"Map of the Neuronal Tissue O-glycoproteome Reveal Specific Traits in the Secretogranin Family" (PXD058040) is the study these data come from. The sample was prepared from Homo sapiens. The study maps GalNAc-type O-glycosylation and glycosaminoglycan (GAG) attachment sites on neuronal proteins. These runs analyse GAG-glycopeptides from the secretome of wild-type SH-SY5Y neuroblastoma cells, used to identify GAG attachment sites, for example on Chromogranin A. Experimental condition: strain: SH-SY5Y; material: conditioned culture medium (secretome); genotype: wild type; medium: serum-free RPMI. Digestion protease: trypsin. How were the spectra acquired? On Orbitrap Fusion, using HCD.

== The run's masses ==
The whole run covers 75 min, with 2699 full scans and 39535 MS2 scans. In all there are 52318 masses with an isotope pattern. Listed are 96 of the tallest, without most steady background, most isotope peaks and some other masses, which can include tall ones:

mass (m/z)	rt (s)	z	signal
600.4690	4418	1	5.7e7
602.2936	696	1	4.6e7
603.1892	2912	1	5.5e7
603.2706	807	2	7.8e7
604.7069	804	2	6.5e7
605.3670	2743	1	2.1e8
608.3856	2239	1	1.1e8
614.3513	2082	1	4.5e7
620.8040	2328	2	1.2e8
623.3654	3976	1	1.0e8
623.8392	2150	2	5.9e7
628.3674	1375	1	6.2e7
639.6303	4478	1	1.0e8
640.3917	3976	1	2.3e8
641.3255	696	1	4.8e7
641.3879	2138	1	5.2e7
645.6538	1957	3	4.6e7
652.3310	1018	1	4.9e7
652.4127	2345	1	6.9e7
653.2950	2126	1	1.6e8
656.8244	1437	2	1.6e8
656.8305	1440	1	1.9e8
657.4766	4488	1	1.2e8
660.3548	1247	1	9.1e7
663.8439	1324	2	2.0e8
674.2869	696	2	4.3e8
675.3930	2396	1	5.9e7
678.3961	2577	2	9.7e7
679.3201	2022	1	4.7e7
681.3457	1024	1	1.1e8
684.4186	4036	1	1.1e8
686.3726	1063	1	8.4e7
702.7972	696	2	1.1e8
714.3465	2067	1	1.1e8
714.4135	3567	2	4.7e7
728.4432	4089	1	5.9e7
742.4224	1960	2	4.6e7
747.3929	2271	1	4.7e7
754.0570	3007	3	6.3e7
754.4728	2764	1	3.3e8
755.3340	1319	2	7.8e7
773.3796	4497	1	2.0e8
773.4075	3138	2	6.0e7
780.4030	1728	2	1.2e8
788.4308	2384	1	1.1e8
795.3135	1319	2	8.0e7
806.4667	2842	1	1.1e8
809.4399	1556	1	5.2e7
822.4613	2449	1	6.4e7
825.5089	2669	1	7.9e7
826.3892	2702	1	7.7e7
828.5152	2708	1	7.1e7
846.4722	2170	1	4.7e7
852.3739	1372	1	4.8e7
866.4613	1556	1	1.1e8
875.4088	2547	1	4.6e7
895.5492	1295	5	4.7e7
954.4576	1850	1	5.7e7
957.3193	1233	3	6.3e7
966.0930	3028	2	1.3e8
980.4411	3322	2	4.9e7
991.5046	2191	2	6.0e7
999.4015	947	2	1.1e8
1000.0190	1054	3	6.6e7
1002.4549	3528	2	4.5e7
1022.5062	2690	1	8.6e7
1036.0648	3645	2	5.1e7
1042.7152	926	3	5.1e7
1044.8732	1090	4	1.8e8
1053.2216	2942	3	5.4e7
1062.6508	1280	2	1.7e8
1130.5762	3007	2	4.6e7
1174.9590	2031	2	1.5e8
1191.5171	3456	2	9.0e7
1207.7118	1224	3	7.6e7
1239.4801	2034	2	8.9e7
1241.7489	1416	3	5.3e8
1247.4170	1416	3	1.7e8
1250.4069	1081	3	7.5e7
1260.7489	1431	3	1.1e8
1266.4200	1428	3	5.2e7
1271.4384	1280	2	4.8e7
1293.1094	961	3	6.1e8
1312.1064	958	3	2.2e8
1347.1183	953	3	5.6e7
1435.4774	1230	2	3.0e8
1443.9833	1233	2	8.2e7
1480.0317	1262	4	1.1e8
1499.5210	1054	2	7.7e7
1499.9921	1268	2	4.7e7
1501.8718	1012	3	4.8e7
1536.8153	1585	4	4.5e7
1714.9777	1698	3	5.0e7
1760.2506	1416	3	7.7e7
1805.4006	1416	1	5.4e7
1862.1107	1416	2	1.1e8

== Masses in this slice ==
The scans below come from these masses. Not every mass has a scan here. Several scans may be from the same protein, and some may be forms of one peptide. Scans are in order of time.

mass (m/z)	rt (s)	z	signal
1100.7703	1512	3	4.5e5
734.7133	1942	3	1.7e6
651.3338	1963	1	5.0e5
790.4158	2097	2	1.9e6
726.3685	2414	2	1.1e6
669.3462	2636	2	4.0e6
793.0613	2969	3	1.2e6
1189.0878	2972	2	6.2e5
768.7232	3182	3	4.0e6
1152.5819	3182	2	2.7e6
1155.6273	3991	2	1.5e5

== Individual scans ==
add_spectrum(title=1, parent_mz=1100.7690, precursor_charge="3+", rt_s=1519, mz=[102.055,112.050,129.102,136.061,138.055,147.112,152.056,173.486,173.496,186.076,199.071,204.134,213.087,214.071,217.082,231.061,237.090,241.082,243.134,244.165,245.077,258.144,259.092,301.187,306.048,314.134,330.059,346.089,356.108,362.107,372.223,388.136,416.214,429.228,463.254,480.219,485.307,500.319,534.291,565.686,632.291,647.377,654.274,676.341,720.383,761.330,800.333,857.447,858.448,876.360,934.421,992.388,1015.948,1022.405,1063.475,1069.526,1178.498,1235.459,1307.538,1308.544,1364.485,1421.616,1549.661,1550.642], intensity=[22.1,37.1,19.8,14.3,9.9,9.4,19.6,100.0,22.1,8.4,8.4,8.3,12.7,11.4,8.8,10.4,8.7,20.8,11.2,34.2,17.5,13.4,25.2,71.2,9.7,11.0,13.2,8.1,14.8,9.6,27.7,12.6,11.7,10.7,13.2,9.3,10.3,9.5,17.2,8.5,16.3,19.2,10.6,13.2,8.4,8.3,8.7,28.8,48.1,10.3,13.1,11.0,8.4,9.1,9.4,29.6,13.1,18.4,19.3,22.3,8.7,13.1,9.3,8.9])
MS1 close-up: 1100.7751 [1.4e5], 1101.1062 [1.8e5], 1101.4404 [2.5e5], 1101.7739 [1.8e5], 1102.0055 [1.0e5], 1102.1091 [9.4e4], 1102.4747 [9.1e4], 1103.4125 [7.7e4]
Assigned peaks: {"147.112": "y_1", "204.134": "y_2", "301.187": "y_3", "416.214": "y_4", "632.291": "y_6", "761.330": "y_7", "876.360": "y_8", "1235.459": "y_11", "1364.485": "y_12", "480.219": "b_4", "676.341": "b_6", "934.421": "b_8", "1063.475": "b_9", "1178.498": "b_10", "1307.538": "b_11", "654.274": "b_11^2+", "1549.661": "b_13", "129.102": "y_1-H2O", "258.144": "a_3", "388.136": "internal EEE", "102.055": "imm(E)", "1308.544": "b_11 isotope"}
Best candidate: DLGH(cam)PVEEEDELESGDQEDEDDESEDPGK (40%); alternatively (cam)-DLGHPVEEEDELESGDQEDEDDESEDPGK (15%); alternatively D(cam)LGHPVEEEDELESGDQEDEDDESEDPGK (5%)

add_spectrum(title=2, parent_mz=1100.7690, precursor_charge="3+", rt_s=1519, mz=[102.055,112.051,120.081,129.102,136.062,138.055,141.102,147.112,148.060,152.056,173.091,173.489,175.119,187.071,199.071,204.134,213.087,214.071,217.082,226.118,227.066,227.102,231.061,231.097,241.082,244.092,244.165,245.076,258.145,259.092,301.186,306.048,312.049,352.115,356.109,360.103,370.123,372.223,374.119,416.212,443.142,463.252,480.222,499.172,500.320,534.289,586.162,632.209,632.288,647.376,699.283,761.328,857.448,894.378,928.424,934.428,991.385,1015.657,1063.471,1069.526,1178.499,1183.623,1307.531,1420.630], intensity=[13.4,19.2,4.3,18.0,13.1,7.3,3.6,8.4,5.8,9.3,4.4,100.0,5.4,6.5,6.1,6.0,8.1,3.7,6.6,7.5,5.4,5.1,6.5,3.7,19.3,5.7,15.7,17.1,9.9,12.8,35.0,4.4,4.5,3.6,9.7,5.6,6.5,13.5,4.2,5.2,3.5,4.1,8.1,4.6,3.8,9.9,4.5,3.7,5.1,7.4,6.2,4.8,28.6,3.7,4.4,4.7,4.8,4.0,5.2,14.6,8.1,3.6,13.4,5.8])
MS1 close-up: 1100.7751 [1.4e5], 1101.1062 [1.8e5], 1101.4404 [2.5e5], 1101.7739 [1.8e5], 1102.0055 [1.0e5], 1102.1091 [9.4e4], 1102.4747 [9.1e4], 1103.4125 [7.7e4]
Assigned peaks: {"147.112": "y_1", "204.134": "y_2", "301.186": "y_3", "416.212": "y_4", "632.288": "y_6", "761.328": "y_7", "991.385": "y_9", "480.222": "b_4", "934.428": "b_8", "1063.471": "b_9", "1178.499": "b_10", "1307.531": "b_11", "1420.630": "b_12", "129.102": "y_1-H2O", "258.145": "a_3", "356.109": "internal EED-H2O", "360.103": "internal DED", "374.119": "internal EED", "699.283": "internal PVEEED", "102.055": "imm(E)"}
Best candidate: DLGH(cam)PVEEEDELESGDQEDEDDESEDPGK (20%); alternatively (cam)-DLGHPVEEEDELESGDQEDEDDESEDPGK (15%)

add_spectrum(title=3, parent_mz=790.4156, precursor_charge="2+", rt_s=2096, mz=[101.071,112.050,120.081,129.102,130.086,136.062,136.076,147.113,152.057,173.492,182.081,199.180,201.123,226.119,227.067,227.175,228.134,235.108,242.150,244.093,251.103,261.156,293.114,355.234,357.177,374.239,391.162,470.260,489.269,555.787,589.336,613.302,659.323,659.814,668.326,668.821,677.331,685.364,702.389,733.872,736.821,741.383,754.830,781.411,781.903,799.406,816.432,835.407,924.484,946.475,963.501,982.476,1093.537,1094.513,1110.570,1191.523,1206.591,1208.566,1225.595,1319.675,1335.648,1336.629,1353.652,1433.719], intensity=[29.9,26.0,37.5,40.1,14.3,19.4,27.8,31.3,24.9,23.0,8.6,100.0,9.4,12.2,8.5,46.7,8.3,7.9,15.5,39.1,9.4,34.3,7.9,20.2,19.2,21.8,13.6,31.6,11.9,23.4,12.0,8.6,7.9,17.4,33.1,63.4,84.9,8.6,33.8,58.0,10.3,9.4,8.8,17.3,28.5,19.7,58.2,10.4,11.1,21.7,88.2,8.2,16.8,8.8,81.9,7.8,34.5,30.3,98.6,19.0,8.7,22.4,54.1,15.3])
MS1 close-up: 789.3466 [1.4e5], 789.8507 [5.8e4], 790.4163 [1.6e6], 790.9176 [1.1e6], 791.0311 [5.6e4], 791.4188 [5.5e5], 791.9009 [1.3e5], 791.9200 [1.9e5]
Assigned peaks: {"147.113": "y_1", "261.156": "y_2", "374.239": "y_3", "489.269": "y_4", "702.389": "y_6", "816.432": "y_7", "963.501": "y_8", "1110.570": "y_9", "555.787": "y_9^2+", "1225.595": "y_10", "613.302": "y_10^2+", "1353.652": "y_11", "677.331": "y_11^2+", "733.872": "y_12^2+", "227.175": "b_2", "355.234": "b_3", "470.260": "b_4", "1206.591": "b_10", "1319.675": "b_11", "1433.719": "b_12", "129.102": "y_1-H2O", "130.086": "y_1-NH3", "685.364": "y_6-NH3", "799.406": "y_7-NH3", "946.475": "y_8-NH3", "1093.537": "y_9-NH3", "1208.566": "y_10-NH3", "1335.648": "y_11-H2O", "1336.629": "y_11-NH3", "668.326": "y_11-H2O^2+", "668.821": "y_11-NH3^2+", "199.180": "a_2", "781.411": "precursor-H2O^2+", "781.903": "precursor-NH3^2+", "228.134": "internal LN", "242.150": "internal LQ", "244.093": "internal QD", "357.177": "internal LQD", "391.162": "internal QDF", "101.071": "imm(Q)", "120.081": "imm(F)"}
Best candidate: LLQDFFNGRDLNK (99%)

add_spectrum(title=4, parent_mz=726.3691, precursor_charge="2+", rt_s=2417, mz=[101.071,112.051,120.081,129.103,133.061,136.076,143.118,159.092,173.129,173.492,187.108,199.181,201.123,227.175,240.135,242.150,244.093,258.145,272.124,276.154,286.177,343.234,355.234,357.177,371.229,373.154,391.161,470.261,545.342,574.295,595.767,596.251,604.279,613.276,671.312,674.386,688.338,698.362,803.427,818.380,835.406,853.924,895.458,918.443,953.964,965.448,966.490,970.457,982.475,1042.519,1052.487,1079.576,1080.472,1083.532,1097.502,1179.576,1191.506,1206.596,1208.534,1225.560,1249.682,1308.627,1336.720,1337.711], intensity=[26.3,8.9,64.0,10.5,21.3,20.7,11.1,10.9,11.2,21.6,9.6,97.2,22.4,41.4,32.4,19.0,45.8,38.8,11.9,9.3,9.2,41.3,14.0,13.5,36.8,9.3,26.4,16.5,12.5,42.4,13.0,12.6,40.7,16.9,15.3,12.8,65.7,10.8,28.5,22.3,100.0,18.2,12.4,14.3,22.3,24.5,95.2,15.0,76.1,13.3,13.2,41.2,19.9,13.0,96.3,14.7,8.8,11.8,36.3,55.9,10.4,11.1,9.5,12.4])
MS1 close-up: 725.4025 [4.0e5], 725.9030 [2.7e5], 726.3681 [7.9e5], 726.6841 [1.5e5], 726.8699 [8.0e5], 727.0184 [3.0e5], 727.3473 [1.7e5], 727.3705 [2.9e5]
Compared with scan 3, the neutral mass is about 128.09 Da lighter. Shared peaks include scan 3's b_2, b_3, b_4 and b_10. Moved by the same mass: scan 3's y_2 to 133.061 (y_1 here), y_6 to 574.295 (y_5 here), y_7 to 688.338 (y_6 here), y_8 to 835.406 (y_7 here), y_9 to 982.475 (y_8 here).
Assigned peaks: {"133.061": "y_1", "574.295": "y_5", "688.338": "y_6", "835.406": "y_7", "982.475": "y_8", "1097.502": "y_9", "1225.560": "y_10", "227.175": "b_2", "355.234": "b_3", "470.261": "b_4", "1206.596": "b_10", "671.312": "y_6-NH3", "818.380": "y_7-NH3", "965.448": "y_8-NH3", "1080.472": "y_9-NH3", "1208.534": "y_10-NH3", "604.279": "y_10-H2O^2+", "918.443": "b_8-NH3", "199.181": "a_2", "242.150": "internal LQ", "244.093": "internal QD", "357.177": "internal LQD", "391.161": "internal QDF", "101.071": "imm(Q)", "120.081": "imm(F)"}
Best candidate: LLQDFFNGRDLN (99%)

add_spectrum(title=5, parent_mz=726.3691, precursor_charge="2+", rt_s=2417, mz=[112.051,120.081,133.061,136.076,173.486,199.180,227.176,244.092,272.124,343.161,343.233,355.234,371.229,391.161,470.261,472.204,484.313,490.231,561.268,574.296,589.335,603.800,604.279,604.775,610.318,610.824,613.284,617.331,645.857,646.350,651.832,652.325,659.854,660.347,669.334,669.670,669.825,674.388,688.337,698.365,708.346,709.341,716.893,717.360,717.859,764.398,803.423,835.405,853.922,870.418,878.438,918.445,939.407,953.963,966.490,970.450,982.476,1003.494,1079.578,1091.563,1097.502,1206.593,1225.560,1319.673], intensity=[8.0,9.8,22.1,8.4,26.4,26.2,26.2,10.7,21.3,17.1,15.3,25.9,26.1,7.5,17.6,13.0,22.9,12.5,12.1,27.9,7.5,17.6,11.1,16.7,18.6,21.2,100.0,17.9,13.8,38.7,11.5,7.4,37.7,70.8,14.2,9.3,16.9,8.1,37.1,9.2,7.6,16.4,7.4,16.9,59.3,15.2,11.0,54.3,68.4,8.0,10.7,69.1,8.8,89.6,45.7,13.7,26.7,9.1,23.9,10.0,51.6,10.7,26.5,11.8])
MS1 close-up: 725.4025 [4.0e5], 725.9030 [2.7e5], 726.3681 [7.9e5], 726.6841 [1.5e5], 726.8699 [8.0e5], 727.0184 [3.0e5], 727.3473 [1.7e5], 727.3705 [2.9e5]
Same precursor as scan 4 and at about the same time. Recurring here: that scan's b_10, y_1, y_5, y_6, y_7, y_8, y_9 and y_10.
Assigned peaks: {"133.061": "y_1", "574.296": "y_5", "688.337": "y_6", "835.405": "y_7", "982.476": "y_8", "1097.502": "y_9", "1225.560": "y_10", "613.284": "y_10^2+", "669.825": "y_11^2+", "227.176": "b_2", "355.234": "b_3", "470.261": "b_4", "617.331": "b_5", "764.398": "b_6", "878.438": "b_7", "1091.563": "b_9", "1206.593": "b_10", "603.800": "b_10^2+", "1319.673": "b_11", "660.347": "b_11^2+", "343.161": "y_3-H2O", "604.279": "y_10-H2O^2+", "604.775": "y_10-NH3^2+", "918.445": "b_8-NH3", "651.832": "b_11-NH3^2+", "199.180": "a_2", "589.335": "a_5", "717.360": "precursor-H2O^2+", "717.859": "precursor-NH3^2+", "244.092": "internal QD", "391.161": "internal QDF", "120.081": "imm(F)"}
Best candidate: LLQDFFNGRDLN (99%)

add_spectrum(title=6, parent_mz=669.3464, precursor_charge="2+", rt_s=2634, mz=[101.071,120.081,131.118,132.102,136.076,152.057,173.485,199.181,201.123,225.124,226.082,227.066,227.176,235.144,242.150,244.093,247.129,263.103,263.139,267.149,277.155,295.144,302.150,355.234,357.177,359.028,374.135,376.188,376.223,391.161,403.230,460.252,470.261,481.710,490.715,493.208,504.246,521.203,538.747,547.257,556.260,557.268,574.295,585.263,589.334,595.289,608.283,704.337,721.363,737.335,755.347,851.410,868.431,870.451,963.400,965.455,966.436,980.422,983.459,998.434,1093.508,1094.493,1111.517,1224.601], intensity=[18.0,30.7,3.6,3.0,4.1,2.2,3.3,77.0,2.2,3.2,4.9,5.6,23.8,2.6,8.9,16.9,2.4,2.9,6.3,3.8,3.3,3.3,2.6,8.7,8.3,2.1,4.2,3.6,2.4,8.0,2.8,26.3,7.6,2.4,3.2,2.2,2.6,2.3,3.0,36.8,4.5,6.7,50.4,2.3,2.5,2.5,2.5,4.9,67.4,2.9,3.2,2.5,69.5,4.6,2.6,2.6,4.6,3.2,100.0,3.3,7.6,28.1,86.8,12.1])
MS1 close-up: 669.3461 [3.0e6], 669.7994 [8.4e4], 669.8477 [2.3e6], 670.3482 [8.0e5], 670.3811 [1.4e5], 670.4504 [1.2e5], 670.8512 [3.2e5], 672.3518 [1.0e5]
Compared with scan 4, the neutral mass is about 114.05 Da lighter. Recurring here: that scan's b_2, b_3 and b_4. Moved by the same mass: that scan's y_5 to 460.252 (y_4 here), y_6 to 574.295 (y_5 here), y_7 to 721.363 (y_6 here), y_8 to 868.431 (y_7 here), y_9 to 983.459 (y_8 here).
Assigned peaks: {"132.102": "y_1", "247.129": "y_2", "403.230": "y_3", "460.252": "y_4", "574.295": "y_5", "721.363": "y_6", "868.431": "y_7", "983.459": "y_8", "1111.517": "y_9", "556.260": "y_9^2+", "1224.601": "y_10", "227.176": "b_2", "355.234": "b_3", "470.261": "b_4", "557.268": "y_5-NH3", "704.337": "y_6-NH3", "851.410": "y_7-NH3", "965.455": "y_8-H2O", "966.436": "y_8-NH3", "1093.508": "y_9-H2O", "1094.493": "y_9-NH3", "547.257": "y_9-H2O^2+", "595.289": "b_10-NH3^2+", "199.181": "a_2", "242.150": "internal LQ", "244.093": "internal QD", "263.103": "internal DF", "267.149": "internal FF-CO", "295.144": "internal FF", "357.177": "internal LQD", "391.161": "internal QDF", "504.246": "internal LQDF", "101.071": "imm(Q)", "120.081": "imm(F)"}
Best candidate: LLQDFFNGRDL (99%)

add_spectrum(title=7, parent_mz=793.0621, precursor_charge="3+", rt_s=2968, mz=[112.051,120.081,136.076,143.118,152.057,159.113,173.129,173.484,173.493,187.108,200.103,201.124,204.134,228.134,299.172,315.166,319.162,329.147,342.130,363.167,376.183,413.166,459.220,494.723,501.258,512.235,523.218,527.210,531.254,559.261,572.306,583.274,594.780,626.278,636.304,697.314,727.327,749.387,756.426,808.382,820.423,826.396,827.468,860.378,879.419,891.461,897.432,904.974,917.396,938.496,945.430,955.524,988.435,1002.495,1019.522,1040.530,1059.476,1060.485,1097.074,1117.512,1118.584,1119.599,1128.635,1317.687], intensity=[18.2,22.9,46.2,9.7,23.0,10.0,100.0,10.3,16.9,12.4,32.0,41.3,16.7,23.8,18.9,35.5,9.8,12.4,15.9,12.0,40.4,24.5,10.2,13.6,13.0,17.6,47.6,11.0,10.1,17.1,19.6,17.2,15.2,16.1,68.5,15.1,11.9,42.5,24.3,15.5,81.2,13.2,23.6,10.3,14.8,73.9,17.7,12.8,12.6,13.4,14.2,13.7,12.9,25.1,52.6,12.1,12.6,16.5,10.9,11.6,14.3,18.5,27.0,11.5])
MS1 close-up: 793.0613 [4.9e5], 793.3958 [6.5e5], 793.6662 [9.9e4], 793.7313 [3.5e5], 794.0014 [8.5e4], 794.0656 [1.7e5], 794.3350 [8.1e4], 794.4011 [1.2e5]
Assigned peaks: {"204.134": "y_1", "319.162": "y_2", "376.183": "y_3", "523.218": "y_4", "636.304": "y_5", "749.387": "y_6", "820.423": "y_7", "891.461": "y_8", "1019.522": "y_9", "1118.584": "y_10", "1317.687": "y_13", "201.124": "b_2", "315.166": "b_3", "727.327": "b_7", "826.396": "b_8", "897.432": "b_9", "1117.512": "b_11", "187.108": "y_1-NH3", "459.220": "y_4-CH4SO", "572.306": "y_5-CH4SO", "756.426": "y_7-CH4SO", "827.468": "y_8-CH4SO", "955.524": "y_9-CH4SO", "1002.495": "y_9-NH3", "501.258": "y_9-H2O^2+", "808.382": "b_8-H2O", "879.419": "b_9-H2O", "173.129": "a_2", "200.103": "internal QA", "228.134": "internal IN", "299.172": "internal AVQ", "342.130": "internal PDE", "363.167": "internal AYGA", "413.166": "internal PDEA", "512.235": "internal PDEAV", "583.274": "internal PDEAVA", "136.076": "imm(Y)"}
Best candidate: SINPDEAVAYGAAVQAAILM(ox)GDK(cam) (75%)

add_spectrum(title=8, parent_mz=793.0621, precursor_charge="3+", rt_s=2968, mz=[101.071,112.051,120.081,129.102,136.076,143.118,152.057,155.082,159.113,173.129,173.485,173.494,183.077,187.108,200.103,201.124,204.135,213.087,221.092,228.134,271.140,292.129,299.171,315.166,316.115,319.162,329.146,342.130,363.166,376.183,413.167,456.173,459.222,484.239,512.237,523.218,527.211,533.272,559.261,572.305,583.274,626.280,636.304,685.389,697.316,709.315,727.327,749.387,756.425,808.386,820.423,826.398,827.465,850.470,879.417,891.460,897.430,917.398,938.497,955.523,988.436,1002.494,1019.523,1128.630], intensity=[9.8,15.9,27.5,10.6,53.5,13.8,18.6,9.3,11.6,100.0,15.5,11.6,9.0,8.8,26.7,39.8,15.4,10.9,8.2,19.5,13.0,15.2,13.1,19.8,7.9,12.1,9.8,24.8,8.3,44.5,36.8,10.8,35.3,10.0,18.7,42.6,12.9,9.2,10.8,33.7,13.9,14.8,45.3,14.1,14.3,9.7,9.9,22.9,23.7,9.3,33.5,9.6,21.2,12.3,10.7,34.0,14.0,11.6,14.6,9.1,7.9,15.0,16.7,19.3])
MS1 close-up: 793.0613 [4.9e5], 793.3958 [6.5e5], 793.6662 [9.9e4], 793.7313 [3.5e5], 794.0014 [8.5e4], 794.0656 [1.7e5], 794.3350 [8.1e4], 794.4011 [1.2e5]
Assigned peaks: {"204.135": "y_1", "319.162": "y_2", "376.183": "y_3", "523.218": "y_4", "636.304": "y_5", "749.387": "y_6", "820.423": "y_7", "891.460": "y_8", "1019.523": "y_9", "201.124": "b_2", "315.166": "b_3", "727.327": "b_7", "826.398": "b_8", "897.430": "b_9", "187.108": "y_1-NH3", "459.222": "y_4-CH4SO", "572.305": "y_5-CH4SO", "685.389": "y_6-CH4SO", "756.425": "y_7-CH4SO", "827.465": "y_8-CH4SO", "955.523": "y_9-CH4SO", "1002.494": "y_9-NH3", "709.315": "b_7-H2O", "808.386": "b_8-H2O", "879.417": "b_9-H2O", "173.129": "a_2", "200.103": "internal QA", "213.087": "internal PD", "221.092": "internal YG", "228.134": "internal IN", "271.140": "internal QAA", "292.129": "internal AYG", "299.171": "internal AVQ", "316.115": "internal DEA", "342.130": "internal PDE", "363.166": "internal AYGA", "413.167": "internal PDEA", "456.173": "internal NPDE", "512.237": "internal PDEAV", "583.274": "internal PDEAVA", "101.071": "imm(Q)", "136.076": "imm(Y)"}
Best candidate: SINPDEAVAYGAAVQAAILM(ox)GDK(cam) (70%)

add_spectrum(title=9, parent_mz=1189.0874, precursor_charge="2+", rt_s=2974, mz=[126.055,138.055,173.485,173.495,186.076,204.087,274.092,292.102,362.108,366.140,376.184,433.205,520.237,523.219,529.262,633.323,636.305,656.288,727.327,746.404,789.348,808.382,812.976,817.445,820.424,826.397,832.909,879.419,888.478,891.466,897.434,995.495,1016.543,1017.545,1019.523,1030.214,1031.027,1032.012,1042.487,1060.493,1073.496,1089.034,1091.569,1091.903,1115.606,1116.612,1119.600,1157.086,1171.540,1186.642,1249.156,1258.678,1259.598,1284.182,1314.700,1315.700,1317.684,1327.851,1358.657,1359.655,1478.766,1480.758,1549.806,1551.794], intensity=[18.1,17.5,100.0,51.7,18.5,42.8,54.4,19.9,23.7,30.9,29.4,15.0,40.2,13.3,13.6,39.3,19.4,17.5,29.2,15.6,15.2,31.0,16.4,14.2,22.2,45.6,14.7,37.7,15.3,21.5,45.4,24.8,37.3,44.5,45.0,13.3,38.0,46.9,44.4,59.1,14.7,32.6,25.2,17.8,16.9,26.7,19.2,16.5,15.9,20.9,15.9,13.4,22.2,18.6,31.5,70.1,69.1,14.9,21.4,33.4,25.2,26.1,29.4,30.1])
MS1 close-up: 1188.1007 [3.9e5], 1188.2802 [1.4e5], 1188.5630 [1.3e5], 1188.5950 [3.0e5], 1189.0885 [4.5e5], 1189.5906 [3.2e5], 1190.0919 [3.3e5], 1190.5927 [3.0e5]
Assigned peaks: {"376.184": "y_3", "523.219": "y_4", "636.305": "y_5", "820.424": "y_7", "891.466": "y_8", "1019.523": "y_9", "1317.684": "y_13", "1480.758": "y_14", "1551.794": "y_15", "1032.012": "y_20^2+", "1089.034": "y_21^2+", "656.288": "b_6", "727.327": "b_7", "826.397": "b_8", "897.434": "b_9", "1060.493": "b_10", "1259.598": "b_13", "1358.657": "b_14", "808.382": "b_8-H2O", "879.419": "b_9-H2O", "1042.487": "b_10-H2O", "1171.540": "b_12-NH3", "1157.086": "precursor-CH4SO^2+", "1359.655": "b_14 isotope"}
Best candidate: SINPDEAVAYGAAVQAAILM(ox)GD(cam)K (60%); alternatively SINPDEAVAYGAAVQAAILM(ox)GDK(cam) (15%)

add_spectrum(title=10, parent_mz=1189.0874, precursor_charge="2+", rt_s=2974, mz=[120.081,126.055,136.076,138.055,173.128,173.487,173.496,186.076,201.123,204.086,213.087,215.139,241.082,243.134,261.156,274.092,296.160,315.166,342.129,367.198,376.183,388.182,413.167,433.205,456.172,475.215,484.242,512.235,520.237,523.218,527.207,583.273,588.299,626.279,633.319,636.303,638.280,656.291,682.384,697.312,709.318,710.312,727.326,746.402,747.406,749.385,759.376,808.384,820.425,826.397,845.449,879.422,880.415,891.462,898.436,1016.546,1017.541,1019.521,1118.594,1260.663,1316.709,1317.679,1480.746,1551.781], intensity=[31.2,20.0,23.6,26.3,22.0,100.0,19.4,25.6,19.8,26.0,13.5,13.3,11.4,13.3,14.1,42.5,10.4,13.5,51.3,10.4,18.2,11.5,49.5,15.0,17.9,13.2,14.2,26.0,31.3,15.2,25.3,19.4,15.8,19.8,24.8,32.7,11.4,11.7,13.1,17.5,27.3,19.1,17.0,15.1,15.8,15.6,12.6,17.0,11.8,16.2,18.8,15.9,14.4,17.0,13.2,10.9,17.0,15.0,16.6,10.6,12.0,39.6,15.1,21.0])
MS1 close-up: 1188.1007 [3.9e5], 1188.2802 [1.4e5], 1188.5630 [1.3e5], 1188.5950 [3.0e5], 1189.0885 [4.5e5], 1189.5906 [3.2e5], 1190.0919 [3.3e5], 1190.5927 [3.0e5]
Assigned peaks: {"376.183": "y_3", "523.218": "y_4", "636.303": "y_5", "749.385": "y_6", "820.425": "y_7", "891.462": "y_8", "1019.521": "y_9", "1118.594": "y_10", "1260.663": "y_12", "1317.679": "y_13", "1480.746": "y_14", "1551.781": "y_15", "201.123": "b_2", "315.166": "b_3", "656.291": "b_6", "727.326": "b_7", "826.397": "b_8", "638.280": "b_6-H2O", "709.318": "b_7-H2O", "808.384": "b_8-H2O", "879.422": "b_9-H2O", "173.128": "a_2", "342.129": "internal PDE", "413.167": "internal PDEA", "456.172": "internal NPDE", "512.235": "internal PDEAV", "583.273": "internal PDEAVA", "136.076": "imm(Y)"}
Best candidate: SINPDEAVAYGAAVQAAILM(ox)GD(cam)K (60%); alternatively SINPDEAVAYGAAVQAAILM(ox)GDK(cam) (15%)

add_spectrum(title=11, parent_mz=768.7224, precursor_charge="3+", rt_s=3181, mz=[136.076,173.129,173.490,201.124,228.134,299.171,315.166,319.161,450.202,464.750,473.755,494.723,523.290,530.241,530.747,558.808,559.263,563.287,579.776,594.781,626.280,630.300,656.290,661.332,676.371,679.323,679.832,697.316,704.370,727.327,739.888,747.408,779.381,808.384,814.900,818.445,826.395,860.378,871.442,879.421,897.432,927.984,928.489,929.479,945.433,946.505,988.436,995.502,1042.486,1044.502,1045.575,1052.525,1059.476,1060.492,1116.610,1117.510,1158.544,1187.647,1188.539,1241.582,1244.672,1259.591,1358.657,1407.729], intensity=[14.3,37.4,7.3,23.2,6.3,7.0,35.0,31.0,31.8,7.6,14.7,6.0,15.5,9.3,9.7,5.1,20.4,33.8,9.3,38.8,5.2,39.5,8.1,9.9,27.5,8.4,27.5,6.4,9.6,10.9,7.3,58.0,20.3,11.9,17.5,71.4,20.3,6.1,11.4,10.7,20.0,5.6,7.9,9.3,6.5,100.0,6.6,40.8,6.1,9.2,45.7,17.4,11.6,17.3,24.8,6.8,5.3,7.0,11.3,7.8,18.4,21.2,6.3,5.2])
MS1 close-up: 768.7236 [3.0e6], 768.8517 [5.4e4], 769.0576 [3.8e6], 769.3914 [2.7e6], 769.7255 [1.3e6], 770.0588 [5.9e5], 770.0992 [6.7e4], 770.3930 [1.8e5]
Assigned peaks: {"319.161": "y_3", "450.202": "y_4", "563.287": "y_5", "676.371": "y_6", "747.408": "y_7", "818.445": "y_8", "946.505": "y_9", "473.755": "y_9^2+", "1045.575": "y_10", "523.290": "y_10^2+", "1116.610": "y_11", "558.808": "y_11^2+", "1187.647": "y_12", "1244.672": "y_13", "1407.729": "y_14", "704.370": "y_14^2+", "739.888": "y_15^2+", "995.502": "y_20^2+", "1052.525": "y_21^2+", "201.124": "b_2", "315.166": "b_3", "656.290": "b_6", "727.327": "b_7", "826.395": "b_8", "897.432": "b_9", "1060.492": "b_10", "1117.510": "b_11", "1259.591": "b_13", "1358.657": "b_14", "928.489": "y_9-H2O", "929.479": "y_9-NH3", "464.750": "y_9-H2O^2+", "808.384": "b_8-H2O", "879.421": "b_9-H2O", "1042.486": "b_10-H2O", "1241.582": "b_13-H2O", "173.129": "a_2", "228.134": "internal IN", "299.171": "internal AVQ", "136.076": "imm(Y)"}
Best candidate: SINPDEAVAYGAAVQAAILMGDK (99%)

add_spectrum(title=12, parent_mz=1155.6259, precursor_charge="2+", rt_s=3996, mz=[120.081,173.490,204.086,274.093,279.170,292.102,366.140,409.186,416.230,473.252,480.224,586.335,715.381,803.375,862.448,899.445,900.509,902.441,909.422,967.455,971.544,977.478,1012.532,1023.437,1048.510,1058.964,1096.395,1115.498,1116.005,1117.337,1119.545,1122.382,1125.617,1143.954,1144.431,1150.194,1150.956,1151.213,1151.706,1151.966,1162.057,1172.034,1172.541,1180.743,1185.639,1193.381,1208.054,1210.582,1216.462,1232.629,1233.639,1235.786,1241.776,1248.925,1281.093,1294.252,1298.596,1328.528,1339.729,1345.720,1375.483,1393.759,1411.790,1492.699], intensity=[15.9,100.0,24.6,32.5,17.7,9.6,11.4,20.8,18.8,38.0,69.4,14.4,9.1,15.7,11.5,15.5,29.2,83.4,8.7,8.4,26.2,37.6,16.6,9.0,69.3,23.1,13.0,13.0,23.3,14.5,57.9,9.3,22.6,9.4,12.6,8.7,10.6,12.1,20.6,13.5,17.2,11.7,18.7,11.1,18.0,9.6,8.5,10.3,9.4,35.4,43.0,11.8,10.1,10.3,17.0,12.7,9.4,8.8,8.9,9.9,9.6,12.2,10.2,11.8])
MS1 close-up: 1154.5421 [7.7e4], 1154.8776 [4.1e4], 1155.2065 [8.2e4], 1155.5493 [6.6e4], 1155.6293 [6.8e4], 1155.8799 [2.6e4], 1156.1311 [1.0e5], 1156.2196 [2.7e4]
Assigned peaks: {"900.509": "y_9", "971.544": "y_10", "1185.639": "y_12", "1411.790": "y_14", "899.445": "b_8", "1012.532": "b_9", "1125.617": "b_10", "1339.729": "b_12"}
Best candidate: SENVQDLLLLDVAPLSLGLETA (45%)

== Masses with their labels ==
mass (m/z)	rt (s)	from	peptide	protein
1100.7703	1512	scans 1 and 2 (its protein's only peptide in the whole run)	DLGH(cam)PVEEEDELESGDQEDEDDESEDPGK (only a guess)	USO1, if the peptide is right (rests on one peptide)
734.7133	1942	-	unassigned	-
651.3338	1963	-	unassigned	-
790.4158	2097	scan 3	LLQDFFNGRDLNK	HSPA1A
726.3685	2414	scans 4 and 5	LLQDFFNGRDLN	HSPA1A
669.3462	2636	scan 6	LLQDFFNGRDL	HSPA1A
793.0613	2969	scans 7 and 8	SINPDEAVAYGAAVQAAILM(ox)GDK(cam) (uncertain)	HSPA1A (or a close relative), if the peptide is right
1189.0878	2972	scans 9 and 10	SINPDEAVAYGAAVQAAILM(ox)GD(cam)K (uncertain)	HSPA1A (or a close relative), if the peptide is right
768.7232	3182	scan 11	SINPDEAVAYGAAVQAAILMGDK	HSPA1A (or a close relative)
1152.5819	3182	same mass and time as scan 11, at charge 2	SINPDEAVAYGAAVQAAILMGDK	HSPA1A (or a close relative)
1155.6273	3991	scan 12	SENVQDLLLLDVAPLSLGLETA (only a guess)	HSPA1A, if the peptide is right

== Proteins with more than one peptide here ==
- Scans 3, 4, 5, 6 and 11: 4 peptides of Heat shock 70 kDa protein 1A (HSPA1A, P0DMV8). These scans cover residues 349-384 of its 641 residues. 1 of the peptides could also come from a close relative. Scans 7, 8, 9, 10 and 12 may belong here too.